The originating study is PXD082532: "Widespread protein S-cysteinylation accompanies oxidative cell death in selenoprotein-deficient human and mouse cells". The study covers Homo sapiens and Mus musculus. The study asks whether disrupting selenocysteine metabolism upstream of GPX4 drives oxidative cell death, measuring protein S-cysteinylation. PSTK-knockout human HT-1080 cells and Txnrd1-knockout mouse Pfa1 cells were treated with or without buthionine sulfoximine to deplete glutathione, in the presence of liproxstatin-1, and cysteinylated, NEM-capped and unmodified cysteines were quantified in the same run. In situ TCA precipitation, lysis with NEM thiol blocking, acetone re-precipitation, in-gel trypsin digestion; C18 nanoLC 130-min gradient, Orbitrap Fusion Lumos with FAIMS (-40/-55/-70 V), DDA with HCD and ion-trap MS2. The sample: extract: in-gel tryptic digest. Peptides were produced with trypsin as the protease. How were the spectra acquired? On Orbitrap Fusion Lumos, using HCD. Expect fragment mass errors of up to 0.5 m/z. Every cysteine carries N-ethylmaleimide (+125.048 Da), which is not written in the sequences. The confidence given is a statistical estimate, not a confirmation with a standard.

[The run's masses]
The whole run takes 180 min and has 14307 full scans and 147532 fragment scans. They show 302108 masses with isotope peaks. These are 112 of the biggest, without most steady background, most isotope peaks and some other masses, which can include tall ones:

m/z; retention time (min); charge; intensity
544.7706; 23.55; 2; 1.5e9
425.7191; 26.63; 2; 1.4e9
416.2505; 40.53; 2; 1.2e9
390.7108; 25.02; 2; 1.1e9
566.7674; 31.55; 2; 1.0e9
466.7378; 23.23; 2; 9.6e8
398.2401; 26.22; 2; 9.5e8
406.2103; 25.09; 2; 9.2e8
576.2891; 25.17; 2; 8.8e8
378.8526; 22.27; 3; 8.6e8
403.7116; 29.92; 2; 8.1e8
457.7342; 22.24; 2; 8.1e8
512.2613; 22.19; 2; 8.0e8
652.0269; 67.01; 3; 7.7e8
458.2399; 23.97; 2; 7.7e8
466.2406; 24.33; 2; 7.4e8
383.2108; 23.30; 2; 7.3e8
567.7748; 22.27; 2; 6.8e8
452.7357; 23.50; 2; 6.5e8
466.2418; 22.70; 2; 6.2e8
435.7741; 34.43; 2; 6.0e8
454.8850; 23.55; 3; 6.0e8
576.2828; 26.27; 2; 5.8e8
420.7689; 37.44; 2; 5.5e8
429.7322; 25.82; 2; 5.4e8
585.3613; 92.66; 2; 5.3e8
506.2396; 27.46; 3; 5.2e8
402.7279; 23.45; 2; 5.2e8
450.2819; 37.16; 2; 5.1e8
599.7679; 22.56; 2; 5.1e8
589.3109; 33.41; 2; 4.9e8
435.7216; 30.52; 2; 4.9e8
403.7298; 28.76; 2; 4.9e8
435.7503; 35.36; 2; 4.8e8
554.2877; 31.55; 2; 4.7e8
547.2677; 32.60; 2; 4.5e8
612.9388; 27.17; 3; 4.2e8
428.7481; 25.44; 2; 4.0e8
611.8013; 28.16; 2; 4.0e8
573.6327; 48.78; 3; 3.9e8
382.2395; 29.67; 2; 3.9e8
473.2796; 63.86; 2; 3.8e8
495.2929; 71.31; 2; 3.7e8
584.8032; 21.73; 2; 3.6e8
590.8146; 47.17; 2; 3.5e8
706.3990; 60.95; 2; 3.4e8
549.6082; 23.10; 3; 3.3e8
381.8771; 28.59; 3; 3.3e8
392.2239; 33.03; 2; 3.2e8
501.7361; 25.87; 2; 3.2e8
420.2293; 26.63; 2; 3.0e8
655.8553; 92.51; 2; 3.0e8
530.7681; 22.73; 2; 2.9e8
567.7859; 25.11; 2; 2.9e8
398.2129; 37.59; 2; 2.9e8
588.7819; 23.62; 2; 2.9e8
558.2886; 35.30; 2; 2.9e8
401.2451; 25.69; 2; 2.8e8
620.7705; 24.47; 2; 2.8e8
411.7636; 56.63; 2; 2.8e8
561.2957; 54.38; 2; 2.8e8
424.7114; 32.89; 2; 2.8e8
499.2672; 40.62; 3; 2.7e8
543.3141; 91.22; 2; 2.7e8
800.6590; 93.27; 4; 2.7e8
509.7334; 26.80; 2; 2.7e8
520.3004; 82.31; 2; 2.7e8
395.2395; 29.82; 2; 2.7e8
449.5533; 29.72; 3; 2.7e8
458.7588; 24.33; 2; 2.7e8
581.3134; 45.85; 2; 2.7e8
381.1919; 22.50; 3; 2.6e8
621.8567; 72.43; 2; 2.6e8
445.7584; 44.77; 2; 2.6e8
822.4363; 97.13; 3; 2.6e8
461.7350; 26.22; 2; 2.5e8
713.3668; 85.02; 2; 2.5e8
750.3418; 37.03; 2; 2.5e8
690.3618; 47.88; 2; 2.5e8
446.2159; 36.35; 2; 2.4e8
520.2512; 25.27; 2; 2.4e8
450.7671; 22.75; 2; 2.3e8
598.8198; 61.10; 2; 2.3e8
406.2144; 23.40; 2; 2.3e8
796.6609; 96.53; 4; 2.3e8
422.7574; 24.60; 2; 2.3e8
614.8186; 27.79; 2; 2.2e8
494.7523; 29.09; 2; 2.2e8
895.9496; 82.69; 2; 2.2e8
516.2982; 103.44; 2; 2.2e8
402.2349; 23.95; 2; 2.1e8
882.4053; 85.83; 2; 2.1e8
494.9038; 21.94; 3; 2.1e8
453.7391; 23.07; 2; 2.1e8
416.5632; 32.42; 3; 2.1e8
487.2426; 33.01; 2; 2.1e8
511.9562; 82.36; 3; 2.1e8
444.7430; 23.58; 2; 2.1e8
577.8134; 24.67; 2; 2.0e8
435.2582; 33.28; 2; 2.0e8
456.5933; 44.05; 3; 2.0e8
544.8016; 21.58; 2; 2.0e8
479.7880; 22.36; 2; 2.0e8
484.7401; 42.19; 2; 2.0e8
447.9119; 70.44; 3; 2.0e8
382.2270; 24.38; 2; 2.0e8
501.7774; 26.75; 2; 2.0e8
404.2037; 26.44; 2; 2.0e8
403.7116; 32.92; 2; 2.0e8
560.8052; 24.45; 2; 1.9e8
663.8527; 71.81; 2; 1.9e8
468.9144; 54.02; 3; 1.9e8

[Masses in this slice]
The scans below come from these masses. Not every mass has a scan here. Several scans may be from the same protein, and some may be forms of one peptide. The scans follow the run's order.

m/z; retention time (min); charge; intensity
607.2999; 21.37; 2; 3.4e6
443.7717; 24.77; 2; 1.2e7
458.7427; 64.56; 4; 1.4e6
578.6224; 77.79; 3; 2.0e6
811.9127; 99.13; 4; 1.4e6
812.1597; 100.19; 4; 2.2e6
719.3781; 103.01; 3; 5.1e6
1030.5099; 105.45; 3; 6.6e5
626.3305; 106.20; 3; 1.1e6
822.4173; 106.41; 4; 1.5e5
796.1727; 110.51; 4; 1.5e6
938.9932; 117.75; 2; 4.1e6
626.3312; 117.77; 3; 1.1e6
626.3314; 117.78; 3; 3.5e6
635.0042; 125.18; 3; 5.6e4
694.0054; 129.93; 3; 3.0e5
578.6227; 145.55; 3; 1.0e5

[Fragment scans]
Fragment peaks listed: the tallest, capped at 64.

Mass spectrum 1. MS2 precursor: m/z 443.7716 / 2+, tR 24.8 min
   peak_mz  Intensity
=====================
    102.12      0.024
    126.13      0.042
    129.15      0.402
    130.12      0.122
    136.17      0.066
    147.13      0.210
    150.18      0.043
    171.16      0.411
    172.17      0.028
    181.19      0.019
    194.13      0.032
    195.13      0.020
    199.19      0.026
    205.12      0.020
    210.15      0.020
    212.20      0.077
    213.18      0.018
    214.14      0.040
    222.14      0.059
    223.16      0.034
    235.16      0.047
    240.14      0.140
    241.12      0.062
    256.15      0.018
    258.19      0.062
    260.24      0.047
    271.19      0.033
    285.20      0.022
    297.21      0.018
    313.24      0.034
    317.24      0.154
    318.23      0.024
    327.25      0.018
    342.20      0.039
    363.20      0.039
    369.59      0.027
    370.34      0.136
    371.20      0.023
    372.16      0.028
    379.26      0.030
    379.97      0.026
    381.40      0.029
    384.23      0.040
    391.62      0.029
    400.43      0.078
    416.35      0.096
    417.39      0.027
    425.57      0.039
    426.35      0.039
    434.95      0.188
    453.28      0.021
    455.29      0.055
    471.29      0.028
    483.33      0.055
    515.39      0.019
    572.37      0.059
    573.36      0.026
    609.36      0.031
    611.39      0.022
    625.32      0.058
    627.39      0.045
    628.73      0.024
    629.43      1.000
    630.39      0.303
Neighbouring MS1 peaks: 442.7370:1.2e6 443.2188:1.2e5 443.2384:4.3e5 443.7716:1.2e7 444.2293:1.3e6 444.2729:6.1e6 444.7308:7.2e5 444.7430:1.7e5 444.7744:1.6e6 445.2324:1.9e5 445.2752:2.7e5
Interpretation: (+42.01)-SKGGVVGIK
ID confidence: 90%
Annotation:
mz,ion
147.13,y1
260.24,y2
317.24,y3
416.35,y4
572.37,y6
629.43,y7
258.19,b2
372.16,b4
471.29,b5
627.39,b7
129.15,y1-H2O
240.14,b2-H2O
297.21,b3-H2O
453.28,b5-H2O
609.36,b7-H2O
102.12,a1
434.95,parent-H2O++
417.39,y4 iso1
573.36,y6 iso1
630.39,y7 iso1

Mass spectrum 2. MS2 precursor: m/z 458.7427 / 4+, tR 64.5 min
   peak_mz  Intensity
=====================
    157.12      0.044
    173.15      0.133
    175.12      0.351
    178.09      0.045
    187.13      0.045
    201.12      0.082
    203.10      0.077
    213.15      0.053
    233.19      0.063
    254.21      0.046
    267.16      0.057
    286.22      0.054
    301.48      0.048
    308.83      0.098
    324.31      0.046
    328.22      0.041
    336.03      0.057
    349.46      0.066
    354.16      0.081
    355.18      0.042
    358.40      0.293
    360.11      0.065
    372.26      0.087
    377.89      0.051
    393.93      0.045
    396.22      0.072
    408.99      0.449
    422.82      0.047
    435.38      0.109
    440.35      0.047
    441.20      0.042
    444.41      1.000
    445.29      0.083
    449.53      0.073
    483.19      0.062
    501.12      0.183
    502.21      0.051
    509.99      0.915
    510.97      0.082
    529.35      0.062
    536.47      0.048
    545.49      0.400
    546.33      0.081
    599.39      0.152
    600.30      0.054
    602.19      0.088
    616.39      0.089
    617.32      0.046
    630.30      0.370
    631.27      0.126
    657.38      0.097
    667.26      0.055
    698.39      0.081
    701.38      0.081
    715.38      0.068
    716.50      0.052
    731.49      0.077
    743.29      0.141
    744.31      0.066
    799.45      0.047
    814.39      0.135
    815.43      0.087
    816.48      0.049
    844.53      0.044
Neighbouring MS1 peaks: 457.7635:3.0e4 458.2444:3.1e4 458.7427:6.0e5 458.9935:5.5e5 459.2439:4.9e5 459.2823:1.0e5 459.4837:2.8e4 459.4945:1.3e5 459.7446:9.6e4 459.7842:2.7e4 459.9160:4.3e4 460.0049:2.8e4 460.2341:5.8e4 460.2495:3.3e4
Interpretation: FSHEEIAMATVTALRR
ID confidence: 99%
Annotation:
mz,ion
175.12,y1
616.39,y5
308.83,y5++
358.40,y6++
408.99,y7++
509.99,y9++
545.49,y10++
501.12,b4
630.30,b5
743.29,b6
814.39,b7
157.12,y1-H2O
599.39,y5-NH3
698.39,y6-NH3
435.38,y8-H2O++
657.38,y12-H2O++
354.16,b3-H2O
483.19,b4-H2O
372.26,b3 or b6++
444.41,y3 or y8++
602.19,y11++ or a5
502.21,b4 iso1
600.30,y5-NH3 iso1
617.32,y5 iso1
631.27,b5 iso1
744.31,b6 iso1
815.43,b7 iso1

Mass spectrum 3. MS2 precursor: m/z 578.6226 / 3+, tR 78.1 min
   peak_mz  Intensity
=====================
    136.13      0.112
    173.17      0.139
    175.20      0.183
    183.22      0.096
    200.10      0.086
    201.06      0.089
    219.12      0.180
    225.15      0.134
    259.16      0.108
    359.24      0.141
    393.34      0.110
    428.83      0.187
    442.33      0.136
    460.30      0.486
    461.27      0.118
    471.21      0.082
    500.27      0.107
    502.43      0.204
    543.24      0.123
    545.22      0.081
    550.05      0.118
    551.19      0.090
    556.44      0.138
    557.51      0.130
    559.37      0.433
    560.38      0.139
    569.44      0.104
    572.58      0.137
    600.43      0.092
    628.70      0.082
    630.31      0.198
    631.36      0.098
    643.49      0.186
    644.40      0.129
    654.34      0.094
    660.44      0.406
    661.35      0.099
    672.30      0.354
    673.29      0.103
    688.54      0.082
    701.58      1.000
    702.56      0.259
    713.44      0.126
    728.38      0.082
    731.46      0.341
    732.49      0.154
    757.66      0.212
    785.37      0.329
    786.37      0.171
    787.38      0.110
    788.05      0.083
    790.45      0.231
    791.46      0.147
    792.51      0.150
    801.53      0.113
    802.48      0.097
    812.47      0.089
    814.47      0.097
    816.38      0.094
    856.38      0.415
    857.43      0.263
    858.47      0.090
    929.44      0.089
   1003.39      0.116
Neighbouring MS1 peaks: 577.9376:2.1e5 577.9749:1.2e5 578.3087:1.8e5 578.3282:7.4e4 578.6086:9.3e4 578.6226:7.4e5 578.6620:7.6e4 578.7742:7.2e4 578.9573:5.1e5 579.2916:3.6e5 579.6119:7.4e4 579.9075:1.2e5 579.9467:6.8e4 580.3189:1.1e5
Interpretation: (+42.01)-FSHEEIAM(+15.99)ATVTALR
ID confidence: 70%
Annotation:
mz,ion
175.20,y1
359.24,y3
460.30,y4
559.37,y5
660.44,y6
731.46,y7
543.24,b4
672.30,b5
785.37,b6
393.34,b6++
856.38,b7
428.83,b7++
1003.39,b8
502.43,b8++
688.54,b12++
442.33,y4-H2O
259.16,b2-H2O
461.27,y4 iso1
560.38,y5 iso1
661.35,y6 iso1
673.29,b5 iso1
732.49,y7 iso1
786.37,b6 iso1
857.43,b7 iso1

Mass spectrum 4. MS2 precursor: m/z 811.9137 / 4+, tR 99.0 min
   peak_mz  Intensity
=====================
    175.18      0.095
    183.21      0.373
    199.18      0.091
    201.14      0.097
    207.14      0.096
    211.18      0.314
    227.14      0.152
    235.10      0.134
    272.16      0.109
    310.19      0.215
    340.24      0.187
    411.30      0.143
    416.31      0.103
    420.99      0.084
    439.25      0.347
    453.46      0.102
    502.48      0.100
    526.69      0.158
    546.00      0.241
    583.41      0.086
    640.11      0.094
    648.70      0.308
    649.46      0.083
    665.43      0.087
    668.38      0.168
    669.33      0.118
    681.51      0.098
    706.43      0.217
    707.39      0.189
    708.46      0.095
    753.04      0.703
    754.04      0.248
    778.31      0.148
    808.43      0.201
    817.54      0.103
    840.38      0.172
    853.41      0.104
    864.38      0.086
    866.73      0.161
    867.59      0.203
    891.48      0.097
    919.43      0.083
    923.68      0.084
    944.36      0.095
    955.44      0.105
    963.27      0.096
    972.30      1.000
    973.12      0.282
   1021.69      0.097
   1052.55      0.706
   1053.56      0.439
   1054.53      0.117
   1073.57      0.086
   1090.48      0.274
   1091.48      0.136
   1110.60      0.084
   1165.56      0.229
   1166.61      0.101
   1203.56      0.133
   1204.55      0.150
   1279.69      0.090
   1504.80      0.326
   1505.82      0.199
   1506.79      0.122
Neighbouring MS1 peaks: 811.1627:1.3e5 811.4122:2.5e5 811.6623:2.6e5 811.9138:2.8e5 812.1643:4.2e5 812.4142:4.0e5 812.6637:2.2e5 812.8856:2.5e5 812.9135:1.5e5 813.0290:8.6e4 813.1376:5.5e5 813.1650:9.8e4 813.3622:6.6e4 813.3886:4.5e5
Interpretation: YASICQQNGIVPIVEPEILPDGDHDLKR
ID confidence: 99%
Annotation:
mz,ion
175.18,y1
416.31,y3
668.38,y5
840.38,y7
955.44,y8
1052.55,y9
1165.56,y10
583.41,y10++
640.11,y11++
1504.80,y13
753.04,y13++
817.54,y14++
923.68,y16++
972.30,y17++
648.70,y17+++
1021.69,y18++
681.51,y18+++
235.10,b2
919.43,b7
1090.48,b9
1203.56,b10
808.43,y14-H2O++
207.14,a2
1053.56,y9 iso1
1091.48,b9 iso1
1166.61,y10 iso1

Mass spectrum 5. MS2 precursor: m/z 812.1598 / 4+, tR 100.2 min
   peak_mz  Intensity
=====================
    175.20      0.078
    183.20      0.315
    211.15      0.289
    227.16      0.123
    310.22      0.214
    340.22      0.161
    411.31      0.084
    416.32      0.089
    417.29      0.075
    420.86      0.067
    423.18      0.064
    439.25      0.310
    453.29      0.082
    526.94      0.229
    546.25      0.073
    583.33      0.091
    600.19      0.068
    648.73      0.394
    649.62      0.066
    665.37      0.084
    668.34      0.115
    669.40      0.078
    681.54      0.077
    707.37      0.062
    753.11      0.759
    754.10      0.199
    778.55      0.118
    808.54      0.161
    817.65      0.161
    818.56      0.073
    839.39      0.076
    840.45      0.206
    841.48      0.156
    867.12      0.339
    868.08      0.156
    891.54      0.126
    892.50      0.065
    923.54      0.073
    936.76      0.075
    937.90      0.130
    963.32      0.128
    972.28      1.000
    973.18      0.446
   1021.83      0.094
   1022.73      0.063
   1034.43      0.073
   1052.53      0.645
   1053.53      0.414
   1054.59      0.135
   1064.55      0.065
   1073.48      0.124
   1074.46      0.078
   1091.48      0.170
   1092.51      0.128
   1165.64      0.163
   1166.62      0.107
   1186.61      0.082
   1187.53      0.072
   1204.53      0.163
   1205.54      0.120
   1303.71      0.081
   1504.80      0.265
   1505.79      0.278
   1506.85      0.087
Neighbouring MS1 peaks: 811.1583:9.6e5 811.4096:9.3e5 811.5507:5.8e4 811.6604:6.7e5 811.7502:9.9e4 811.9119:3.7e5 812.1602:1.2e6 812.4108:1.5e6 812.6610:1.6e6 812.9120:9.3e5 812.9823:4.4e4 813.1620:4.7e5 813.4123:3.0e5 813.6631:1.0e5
Relative to scan 4, this peptide measures about 0.98 Da heavier. Shared peaks include scan 4's y13, y13++, y14++, y16++, y17++, y17+++, y18++ and y18+++.
Interpretation: YASICQQN(+0.98)GIVPIVEPEILPDGDHDLKR
ID confidence: 90%
Annotation:
mz,ion
175.20,y1
416.32,y3
668.34,y5
840.45,y7
420.86,y7++
1052.53,y9
526.94,y9++
1165.64,y10
583.33,y10++
1504.80,y13
753.11,y13++
817.65,y14++
867.12,y15++
923.54,y16++
972.28,y17++
648.73,y17+++
1021.83,y18++
681.54,y18+++
937.90,y24+++
1034.43,b8
1091.48,b9
546.25,b9++
1204.53,b10
1303.71,b11
808.54,y14-H2O++
1073.48,b9-H2O
1186.61,b10-H2O
1053.53,y9 iso1
1092.51,b9 iso1
1166.62,y10 iso1
1205.54,b10 iso1

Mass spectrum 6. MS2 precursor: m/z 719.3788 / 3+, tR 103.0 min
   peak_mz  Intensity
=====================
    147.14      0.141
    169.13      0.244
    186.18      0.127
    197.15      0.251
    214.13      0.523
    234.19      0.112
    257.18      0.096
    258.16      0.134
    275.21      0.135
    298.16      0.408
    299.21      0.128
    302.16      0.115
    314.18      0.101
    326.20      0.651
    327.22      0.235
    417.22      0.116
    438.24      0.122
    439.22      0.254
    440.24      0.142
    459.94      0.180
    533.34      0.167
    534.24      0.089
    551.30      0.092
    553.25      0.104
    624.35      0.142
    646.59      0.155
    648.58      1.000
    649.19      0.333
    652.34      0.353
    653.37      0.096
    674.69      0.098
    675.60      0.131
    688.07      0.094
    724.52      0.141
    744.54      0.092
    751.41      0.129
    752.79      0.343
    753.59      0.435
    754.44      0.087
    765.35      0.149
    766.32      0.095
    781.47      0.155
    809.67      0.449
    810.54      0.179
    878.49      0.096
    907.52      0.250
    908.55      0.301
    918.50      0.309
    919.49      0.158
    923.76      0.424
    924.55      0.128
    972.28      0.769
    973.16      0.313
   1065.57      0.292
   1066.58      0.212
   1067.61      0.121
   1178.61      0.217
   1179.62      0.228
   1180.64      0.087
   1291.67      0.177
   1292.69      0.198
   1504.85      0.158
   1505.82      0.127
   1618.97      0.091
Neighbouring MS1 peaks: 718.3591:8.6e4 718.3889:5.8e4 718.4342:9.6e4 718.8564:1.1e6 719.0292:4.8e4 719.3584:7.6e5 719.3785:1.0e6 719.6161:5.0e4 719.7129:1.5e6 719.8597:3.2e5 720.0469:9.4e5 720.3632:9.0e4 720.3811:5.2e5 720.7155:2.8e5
Interpretation: VNPCIGGVILFHETLYQK
ID confidence: 99%
Annotation:
mz,ion
147.14,y1
275.21,y2
438.24,y3
551.30,y4
781.47,y6
918.50,y7
459.94,y7++
1065.57,y8
1178.61,y9
1291.67,y10
646.59,y10++
724.52,y12++
809.67,y14++
923.76,y15++
972.28,y16++
648.58,y16+++
214.13,b2
257.18,y2-H2O
258.16,y2-NH3
197.15,b2-NH3
186.18,a2
624.35,a5
533.34,y4-H2O or y8++
652.34,y5 or b5
752.79,y13++ or b13++
1504.85,y13 or b13
919.49,y7 iso1
1066.58,y8 iso1

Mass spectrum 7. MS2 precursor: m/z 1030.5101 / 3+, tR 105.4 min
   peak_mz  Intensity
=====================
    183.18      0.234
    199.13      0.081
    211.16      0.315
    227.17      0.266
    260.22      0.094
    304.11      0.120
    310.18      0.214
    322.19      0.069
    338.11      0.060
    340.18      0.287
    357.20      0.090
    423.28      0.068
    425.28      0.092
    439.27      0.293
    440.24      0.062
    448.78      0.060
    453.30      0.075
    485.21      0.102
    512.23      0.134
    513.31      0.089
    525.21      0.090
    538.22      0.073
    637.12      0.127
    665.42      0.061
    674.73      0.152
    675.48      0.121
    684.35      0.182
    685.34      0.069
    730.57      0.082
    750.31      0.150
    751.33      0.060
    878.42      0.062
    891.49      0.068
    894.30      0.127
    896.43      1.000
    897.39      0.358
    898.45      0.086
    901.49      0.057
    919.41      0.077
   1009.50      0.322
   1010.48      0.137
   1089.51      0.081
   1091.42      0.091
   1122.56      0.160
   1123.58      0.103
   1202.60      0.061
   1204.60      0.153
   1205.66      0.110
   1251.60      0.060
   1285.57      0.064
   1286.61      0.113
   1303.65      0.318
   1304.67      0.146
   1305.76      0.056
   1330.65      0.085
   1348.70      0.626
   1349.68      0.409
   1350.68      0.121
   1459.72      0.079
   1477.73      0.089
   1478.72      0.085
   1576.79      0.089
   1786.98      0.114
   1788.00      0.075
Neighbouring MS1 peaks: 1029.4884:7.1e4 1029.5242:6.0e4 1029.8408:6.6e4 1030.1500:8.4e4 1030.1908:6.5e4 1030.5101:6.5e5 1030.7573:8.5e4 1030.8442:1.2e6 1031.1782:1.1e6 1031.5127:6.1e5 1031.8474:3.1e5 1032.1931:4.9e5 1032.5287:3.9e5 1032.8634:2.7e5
Relative to scan 5, this peptide measures about 156.10 Da lighter. Recurring here: that scan's b9, b10 and b11. Shifted by that mass, divided by the ion's charge: that scan's y3 to 260.22 (y2 here), y5 to 512.23 (y4 here), y7 to 684.35 (y6 here), y9 to 896.43 (y8 here), y9++ to 448.78 (y8++ here).
Interpretation: YASICQQN(+0.98)GIVPIVEPEILPDGDHDLK
ID confidence: 95%
Annotation:
mz,ion
260.22,y2
512.23,y4
684.35,y6
896.43,y8
448.78,y8++
1009.50,y9
1122.56,y10
1251.60,y11
1348.70,y12
1477.73,y13
1576.79,y14
1786.98,y16
894.30,y16++
322.19,b3
919.41,b7
1091.42,b9
1204.60,b10
1303.65,b11
357.20,y3-H2O
878.42,y8-H2O
1330.65,y12-H2O
1459.72,y13-H2O
730.57,y13-H2O++
304.11,b3-H2O
901.49,b7-H2O
1285.57,b11-H2O
1286.61,b11-NH3
891.49,a7
685.34,y6 iso1
897.39,y8 iso1
1010.48,y9 iso1
1123.58,y10 iso1
1205.66,b10 iso1
1304.67,b11 iso1
1349.68,y12 iso1
1478.72,y13 iso1
1788.00,y16 iso1

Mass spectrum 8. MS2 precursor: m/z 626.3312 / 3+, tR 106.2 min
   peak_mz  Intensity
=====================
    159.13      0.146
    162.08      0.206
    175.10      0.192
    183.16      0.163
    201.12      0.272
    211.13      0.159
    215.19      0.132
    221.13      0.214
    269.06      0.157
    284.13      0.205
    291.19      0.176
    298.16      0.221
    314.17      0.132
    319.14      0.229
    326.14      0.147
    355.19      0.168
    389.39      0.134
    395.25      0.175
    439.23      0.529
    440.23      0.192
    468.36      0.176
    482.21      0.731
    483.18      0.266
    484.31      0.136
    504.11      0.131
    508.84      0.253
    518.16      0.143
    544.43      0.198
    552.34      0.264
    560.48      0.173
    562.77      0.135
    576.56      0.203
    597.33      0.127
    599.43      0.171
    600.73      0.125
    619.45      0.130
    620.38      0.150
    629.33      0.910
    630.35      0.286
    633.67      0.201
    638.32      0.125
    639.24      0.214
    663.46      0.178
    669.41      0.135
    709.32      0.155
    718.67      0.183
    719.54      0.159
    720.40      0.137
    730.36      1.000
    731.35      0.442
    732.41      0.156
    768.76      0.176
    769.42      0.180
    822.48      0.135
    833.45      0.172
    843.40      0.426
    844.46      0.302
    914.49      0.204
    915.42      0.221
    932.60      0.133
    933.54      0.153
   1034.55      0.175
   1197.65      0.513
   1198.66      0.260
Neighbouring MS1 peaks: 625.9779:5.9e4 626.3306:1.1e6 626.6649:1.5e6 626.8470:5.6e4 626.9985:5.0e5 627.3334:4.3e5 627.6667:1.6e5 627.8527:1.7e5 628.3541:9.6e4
Interpretation: CPLLKPWALTFSYGR
ID confidence: 99%
Annotation:
mz,ion
175.10,y1
395.25,y3
482.21,y4
629.33,y5
730.36,y6
843.40,y7
914.49,y8
1197.65,y10
599.43,y10++
326.14,b2
439.23,b3
552.34,b4
389.39,b6++
1034.55,b8
508.84,b8-H2O++
201.12,a1
298.16,a2
518.16,y13+++ or b8++
663.46,y11++ or b5-NH3
620.38,parent-H2O+++
159.13,immonium W
440.23,b3 iso1
483.18,y4 iso1
630.35,y5 iso1
731.35,y6 iso1
1198.66,y10 iso1

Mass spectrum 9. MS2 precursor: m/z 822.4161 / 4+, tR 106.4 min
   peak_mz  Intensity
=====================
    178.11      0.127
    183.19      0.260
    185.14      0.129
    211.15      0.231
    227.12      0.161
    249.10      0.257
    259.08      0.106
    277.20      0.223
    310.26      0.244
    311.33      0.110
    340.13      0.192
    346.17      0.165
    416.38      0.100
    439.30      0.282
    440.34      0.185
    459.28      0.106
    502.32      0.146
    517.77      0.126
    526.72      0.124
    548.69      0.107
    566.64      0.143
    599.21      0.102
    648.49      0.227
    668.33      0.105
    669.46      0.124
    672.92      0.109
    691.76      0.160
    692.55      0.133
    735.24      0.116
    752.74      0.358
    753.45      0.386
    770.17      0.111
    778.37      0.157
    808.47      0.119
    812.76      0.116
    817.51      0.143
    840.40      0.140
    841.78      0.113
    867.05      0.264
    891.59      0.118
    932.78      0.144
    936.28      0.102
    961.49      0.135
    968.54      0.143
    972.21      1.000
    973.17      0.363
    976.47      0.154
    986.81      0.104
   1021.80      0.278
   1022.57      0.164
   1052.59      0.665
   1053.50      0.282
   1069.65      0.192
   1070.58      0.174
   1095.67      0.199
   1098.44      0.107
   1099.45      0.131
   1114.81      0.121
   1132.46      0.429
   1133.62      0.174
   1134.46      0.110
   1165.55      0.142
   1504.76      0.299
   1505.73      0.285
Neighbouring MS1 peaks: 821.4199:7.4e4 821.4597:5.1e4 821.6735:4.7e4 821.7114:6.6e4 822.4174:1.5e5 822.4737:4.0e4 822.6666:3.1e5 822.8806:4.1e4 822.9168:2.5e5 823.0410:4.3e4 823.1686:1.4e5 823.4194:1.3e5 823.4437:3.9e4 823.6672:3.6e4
Compared with scan 4, the neutral mass is about 42.01 Da heavier. The peaks in common include scan 4's y9, y10, y13, y13++, y14++, y17++, y17+++ and y18++. Shifted by that mass: scan 4's b2 to 277.20, b7 to 961.49, b9 to 1132.46.
Interpretation: (+42.01)-YASICQQNGIVPIVEPEILPDGDHDLKR
ID confidence: 75%
Annotation:
mz,ion
416.38,y3
668.33,y5
840.40,y7
1052.59,y9
1165.55,y10
1504.76,y13
752.74,y13++
817.51,y14++
867.05,y15++
972.21,y17++
648.49,y17+++
1021.80,y18++
277.20,b2
961.49,b7
1132.46,b9
259.08,b2-H2O
346.17,b3-H2O
459.28,b4-H2O
178.11,a1
249.10,a2
1053.50,y9 iso1
1133.62,b9 iso1

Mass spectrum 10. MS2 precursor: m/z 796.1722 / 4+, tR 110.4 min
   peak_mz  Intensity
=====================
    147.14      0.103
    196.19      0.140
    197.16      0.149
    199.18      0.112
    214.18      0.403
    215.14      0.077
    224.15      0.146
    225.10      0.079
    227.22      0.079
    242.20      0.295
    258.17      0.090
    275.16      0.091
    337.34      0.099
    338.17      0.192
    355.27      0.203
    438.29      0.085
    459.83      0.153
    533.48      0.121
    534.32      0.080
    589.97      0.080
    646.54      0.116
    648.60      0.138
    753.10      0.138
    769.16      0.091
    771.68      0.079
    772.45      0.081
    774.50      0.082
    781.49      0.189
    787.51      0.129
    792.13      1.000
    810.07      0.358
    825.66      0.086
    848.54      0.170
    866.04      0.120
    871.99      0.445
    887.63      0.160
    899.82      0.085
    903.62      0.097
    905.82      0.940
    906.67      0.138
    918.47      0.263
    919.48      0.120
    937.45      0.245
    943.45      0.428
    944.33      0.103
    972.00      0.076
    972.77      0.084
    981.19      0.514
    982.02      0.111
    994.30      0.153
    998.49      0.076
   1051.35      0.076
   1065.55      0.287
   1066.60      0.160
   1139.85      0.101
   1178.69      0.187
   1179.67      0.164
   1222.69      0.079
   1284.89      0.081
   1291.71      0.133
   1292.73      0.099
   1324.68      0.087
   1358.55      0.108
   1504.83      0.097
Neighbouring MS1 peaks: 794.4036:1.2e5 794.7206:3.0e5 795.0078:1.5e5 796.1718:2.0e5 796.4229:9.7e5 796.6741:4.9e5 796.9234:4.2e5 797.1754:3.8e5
Relative to scan 6, the neutral mass is about 1025.55 Da heavier. Shared peaks include scan 6's y7, y7++, y8, y9, y10, y10++, y16++ and y16+++.
Interpretation: QLLLTADDRVNPCIGGVILFHETLYQK
ID confidence: 99%
Annotation:
mz,ion
147.14,y1
275.16,y2
438.29,y3
781.49,y6
918.47,y7
459.83,y7++
1065.55,y8
1178.69,y9
589.97,y9++
1291.71,y10
646.54,y10++
1504.83,y13
753.10,y13++
972.00,y16++
648.60,y16+++
771.68,y19+++
871.99,y22+++
905.82,y23+++
943.45,y24+++
981.19,y25+++
242.20,b2
355.27,b3
258.17,y2-NH3
224.15,b2-H2O
337.34,b3-H2O
338.17,b3-NH3
1222.69,b11-NH3
887.63,b16-H2O++
214.18,a2
998.49,a9
919.48,y7 iso1
1066.60,y8 iso1
1179.67,y9 iso1
1292.73,y10 iso1

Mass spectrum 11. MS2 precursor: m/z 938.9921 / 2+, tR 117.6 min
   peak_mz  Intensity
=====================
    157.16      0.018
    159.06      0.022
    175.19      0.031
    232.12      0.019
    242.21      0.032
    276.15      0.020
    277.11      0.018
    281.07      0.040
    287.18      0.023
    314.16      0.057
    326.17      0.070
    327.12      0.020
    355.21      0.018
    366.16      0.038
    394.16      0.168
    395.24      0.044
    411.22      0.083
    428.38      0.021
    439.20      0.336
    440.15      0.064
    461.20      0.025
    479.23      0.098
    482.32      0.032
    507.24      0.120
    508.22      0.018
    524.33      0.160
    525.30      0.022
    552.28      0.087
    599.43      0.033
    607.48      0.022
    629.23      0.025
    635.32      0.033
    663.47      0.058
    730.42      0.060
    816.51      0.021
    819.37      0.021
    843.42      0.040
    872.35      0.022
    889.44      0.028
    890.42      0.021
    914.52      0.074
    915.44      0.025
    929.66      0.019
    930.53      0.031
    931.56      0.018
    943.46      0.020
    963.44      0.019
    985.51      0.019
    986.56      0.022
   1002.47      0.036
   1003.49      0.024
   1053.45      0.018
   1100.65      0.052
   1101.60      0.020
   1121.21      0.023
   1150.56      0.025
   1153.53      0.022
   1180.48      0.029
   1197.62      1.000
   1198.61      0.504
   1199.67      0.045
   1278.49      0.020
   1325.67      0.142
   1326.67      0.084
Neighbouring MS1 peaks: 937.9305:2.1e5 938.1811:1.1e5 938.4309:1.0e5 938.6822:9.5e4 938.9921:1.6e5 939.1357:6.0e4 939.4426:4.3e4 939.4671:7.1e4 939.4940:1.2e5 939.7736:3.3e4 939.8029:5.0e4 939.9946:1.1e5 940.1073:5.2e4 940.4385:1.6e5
The same neutral mass as scan 8, at another charge, but 11 min later. The peaks in common include that scan's y3, y4, y5, y6, y7, y8, y10 and y10++.
Interpretation: CPLLKPWALTFSYGR
ID confidence: 99%
Annotation:
mz,ion
175.19,y1
232.12,y2
395.24,y3
482.32,y4
629.23,y5
730.42,y6
843.42,y7
914.52,y8
1100.65,y9
1197.62,y10
599.43,y10++
1325.67,y11
326.17,b2
439.20,b3
552.28,b4
963.44,b7
157.16,y1-H2O
411.22,a3
524.33,a4
159.06,immonium W
440.15,b3 iso1
915.44,y8 iso1
1101.60,y9 iso1
1198.61,y10 iso1
1326.67,y11 iso1

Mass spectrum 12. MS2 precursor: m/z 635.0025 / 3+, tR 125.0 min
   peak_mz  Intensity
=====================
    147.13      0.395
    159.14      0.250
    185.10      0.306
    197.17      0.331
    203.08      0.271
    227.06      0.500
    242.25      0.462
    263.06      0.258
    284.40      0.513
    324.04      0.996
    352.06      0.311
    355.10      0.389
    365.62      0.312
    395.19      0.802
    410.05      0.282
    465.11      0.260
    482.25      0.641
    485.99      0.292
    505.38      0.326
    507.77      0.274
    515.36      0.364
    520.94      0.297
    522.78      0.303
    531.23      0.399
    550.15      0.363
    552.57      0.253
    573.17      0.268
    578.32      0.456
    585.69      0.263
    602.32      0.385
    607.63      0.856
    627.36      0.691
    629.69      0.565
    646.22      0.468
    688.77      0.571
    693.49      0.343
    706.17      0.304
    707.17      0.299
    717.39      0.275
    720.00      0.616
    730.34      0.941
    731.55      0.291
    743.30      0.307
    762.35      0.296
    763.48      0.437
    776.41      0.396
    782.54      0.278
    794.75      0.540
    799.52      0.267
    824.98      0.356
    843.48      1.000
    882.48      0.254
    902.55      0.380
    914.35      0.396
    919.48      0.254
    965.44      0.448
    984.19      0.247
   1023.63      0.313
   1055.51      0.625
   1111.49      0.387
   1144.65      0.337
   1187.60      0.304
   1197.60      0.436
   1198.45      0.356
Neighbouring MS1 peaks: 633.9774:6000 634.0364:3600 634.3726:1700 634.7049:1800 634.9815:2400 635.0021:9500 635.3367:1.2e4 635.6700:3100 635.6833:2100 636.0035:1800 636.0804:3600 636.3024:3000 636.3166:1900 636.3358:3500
Relative to scan 8, the neutral mass is about 26.01 Da heavier. Shared peaks include that scan's y3, y4, y6, y7, y8 and y10. Moved by the same mass: scan 8's b2 to 352.06, b4 to 578.32.
Interpretation: (+26.02)-CPLLKPWALTFSYGR
ID confidence: 90%
Annotation:
mz,ion
395.19,y3
482.25,y4
730.34,y6
843.48,y7
914.35,y8
1197.60,y10
720.00,y12++
776.41,y13++
824.98,y14++
352.06,b2
578.32,b4
531.23,b8++
227.06,a1
159.14,immonium W
1198.45,y10 iso1

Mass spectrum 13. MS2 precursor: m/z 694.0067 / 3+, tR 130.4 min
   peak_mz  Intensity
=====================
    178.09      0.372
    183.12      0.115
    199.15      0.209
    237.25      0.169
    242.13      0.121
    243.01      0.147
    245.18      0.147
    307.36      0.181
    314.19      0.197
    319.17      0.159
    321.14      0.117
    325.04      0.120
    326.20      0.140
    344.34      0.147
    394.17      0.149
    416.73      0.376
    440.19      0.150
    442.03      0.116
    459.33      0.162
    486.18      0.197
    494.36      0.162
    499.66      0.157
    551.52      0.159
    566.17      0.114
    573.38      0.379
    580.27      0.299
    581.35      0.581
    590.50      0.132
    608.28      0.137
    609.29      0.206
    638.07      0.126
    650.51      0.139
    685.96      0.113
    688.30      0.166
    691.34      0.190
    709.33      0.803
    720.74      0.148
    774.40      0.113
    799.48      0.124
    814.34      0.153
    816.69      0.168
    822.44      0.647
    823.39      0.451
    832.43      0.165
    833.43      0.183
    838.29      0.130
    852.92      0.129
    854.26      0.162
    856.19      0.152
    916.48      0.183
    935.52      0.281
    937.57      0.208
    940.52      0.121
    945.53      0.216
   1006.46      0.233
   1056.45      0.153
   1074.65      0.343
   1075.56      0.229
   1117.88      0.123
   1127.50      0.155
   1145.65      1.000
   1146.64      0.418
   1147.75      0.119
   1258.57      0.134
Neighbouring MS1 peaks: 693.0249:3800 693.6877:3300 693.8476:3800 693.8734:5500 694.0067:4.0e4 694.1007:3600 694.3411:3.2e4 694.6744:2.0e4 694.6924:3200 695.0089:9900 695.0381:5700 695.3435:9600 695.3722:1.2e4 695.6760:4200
Interpretation: (+42.01)-YFNVHELEALLQEMSSK
ID confidence: 75%
Annotation:
mz,ion
321.14,y3
581.35,y5
709.33,y6
822.44,y7
935.52,y8
1006.46,y9
566.17,b4
832.43,b6
416.73,b6++
945.53,b7
1074.65,b8
1145.65,b9
573.38,b9++
1258.57,b10
691.34,y6-H2O
178.09,a1
688.30,parent-H2O+++
1075.56,b8 iso1
1146.64,b9 iso1

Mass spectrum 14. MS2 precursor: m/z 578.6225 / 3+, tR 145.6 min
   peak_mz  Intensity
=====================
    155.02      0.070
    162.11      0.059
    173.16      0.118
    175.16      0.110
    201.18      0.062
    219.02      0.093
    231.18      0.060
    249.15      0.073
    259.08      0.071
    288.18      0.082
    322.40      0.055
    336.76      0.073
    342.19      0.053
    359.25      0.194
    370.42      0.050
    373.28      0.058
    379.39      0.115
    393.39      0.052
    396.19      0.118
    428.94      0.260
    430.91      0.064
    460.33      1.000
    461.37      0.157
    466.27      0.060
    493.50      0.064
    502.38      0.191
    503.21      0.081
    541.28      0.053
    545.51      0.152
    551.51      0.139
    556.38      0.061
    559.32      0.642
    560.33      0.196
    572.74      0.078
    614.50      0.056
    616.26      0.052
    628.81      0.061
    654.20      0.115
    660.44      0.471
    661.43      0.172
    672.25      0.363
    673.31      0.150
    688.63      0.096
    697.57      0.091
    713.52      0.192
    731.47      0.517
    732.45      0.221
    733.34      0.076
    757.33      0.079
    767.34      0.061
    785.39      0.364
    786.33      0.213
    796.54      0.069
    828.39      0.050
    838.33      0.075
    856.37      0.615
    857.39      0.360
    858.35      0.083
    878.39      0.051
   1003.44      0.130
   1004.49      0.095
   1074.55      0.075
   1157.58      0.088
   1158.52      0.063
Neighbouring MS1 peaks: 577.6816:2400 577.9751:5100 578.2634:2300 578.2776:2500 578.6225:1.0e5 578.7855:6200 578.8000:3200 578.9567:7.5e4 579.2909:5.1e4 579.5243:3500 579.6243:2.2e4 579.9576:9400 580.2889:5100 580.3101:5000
Interpretation: (+42.01)-FSHEEIAM(+15.99)ATVTALR
ID confidence: 60%
Annotation:
mz,ion
175.16,y1
288.18,y2
359.25,y3
460.33,y4
559.32,y5
660.44,y6
731.47,y7
878.39,y8
672.25,b5
336.76,b5++
785.39,b6
393.39,b6++
856.37,b7
428.94,b7++
1003.44,b8
502.38,b8++
1074.55,b9
688.63,b12++
342.19,y3-NH3
541.28,y5-H2O
430.91,y8-H2O++
466.27,y9-H2O++
259.08,b2-H2O
396.19,b3-H2O
654.20,b5-H2O
767.34,b6-H2O
838.33,b7-H2O
1157.58,b10-H2O
628.81,b11-H2O++
162.11,a1
249.15,a2
757.33,a6
461.37,y4 iso1
560.33,y5 iso1
661.43,y6 iso1
673.31,b5 iso1
732.45,y7 iso1
786.33,b6 iso1
857.39,b7 iso1
1004.49,b8 iso1
1158.52,b10-H2O iso1

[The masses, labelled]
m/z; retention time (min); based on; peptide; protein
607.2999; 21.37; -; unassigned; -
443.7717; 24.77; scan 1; (+42.01)-SKGGVVGIK; ALDOA
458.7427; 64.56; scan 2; FSHEEIAMATVTALRR; ALDOA
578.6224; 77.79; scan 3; (+42.01)-FSHEEIAM(+15.99)ATVTALR (uncertain); ALDOA, if the peptide is right
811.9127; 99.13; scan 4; YASICQQNGIVPIVEPEILPDGDHDLKR; ALDOA (or a close relative)
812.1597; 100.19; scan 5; YASICQQN(+0.98)GIVPIVEPEILPDGDHDLKR; ALDOA (or a close relative)
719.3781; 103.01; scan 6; VNPCIGGVILFHETLYQK; ALDOA
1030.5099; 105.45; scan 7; YASICQQN(+0.98)GIVPIVEPEILPDGDHDLK; ALDOA (or a close relative)
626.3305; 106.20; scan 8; CPLLKPWALTFSYGR; ALDOA
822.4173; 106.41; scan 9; (+42.01)-YASICQQNGIVPIVEPEILPDGDHDLKR (uncertain); ALDOA (or a close relative), if the peptide is right
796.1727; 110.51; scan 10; QLLLTADDRVNPCIGGVILFHETLYQK; ALDOA
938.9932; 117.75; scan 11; CPLLKPWALTFSYGR; ALDOA
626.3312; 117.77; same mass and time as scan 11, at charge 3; CPLLKPWALTFSYGR; ALDOA
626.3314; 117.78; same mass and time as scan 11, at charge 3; CPLLKPWALTFSYGR; ALDOA
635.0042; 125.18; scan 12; (+26.02)-CPLLKPWALTFSYGR; ALDOA
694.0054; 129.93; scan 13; (+42.01)-YFNVHELEALLQEMSSK (uncertain); MIA3, if the peptide is right
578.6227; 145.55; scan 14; (+42.01)-FSHEEIAM(+15.99)ATVTALR (uncertain); ALDOA, if the peptide is right

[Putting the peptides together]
- Scans 1, 2, 4, 5, 6, 7, 8, 10, 11 and 12: 7 peptides of Fructose-bisphosphate aldolase A (ALDOA, P04075, Homo sapiens). These scans cover residues 61-87, 100-108, 174-201, 244-259 and 290-304 of its 364 residues. 2 of the peptides could also come from a close relative. Scans 3, 9 and 14 may belong here too.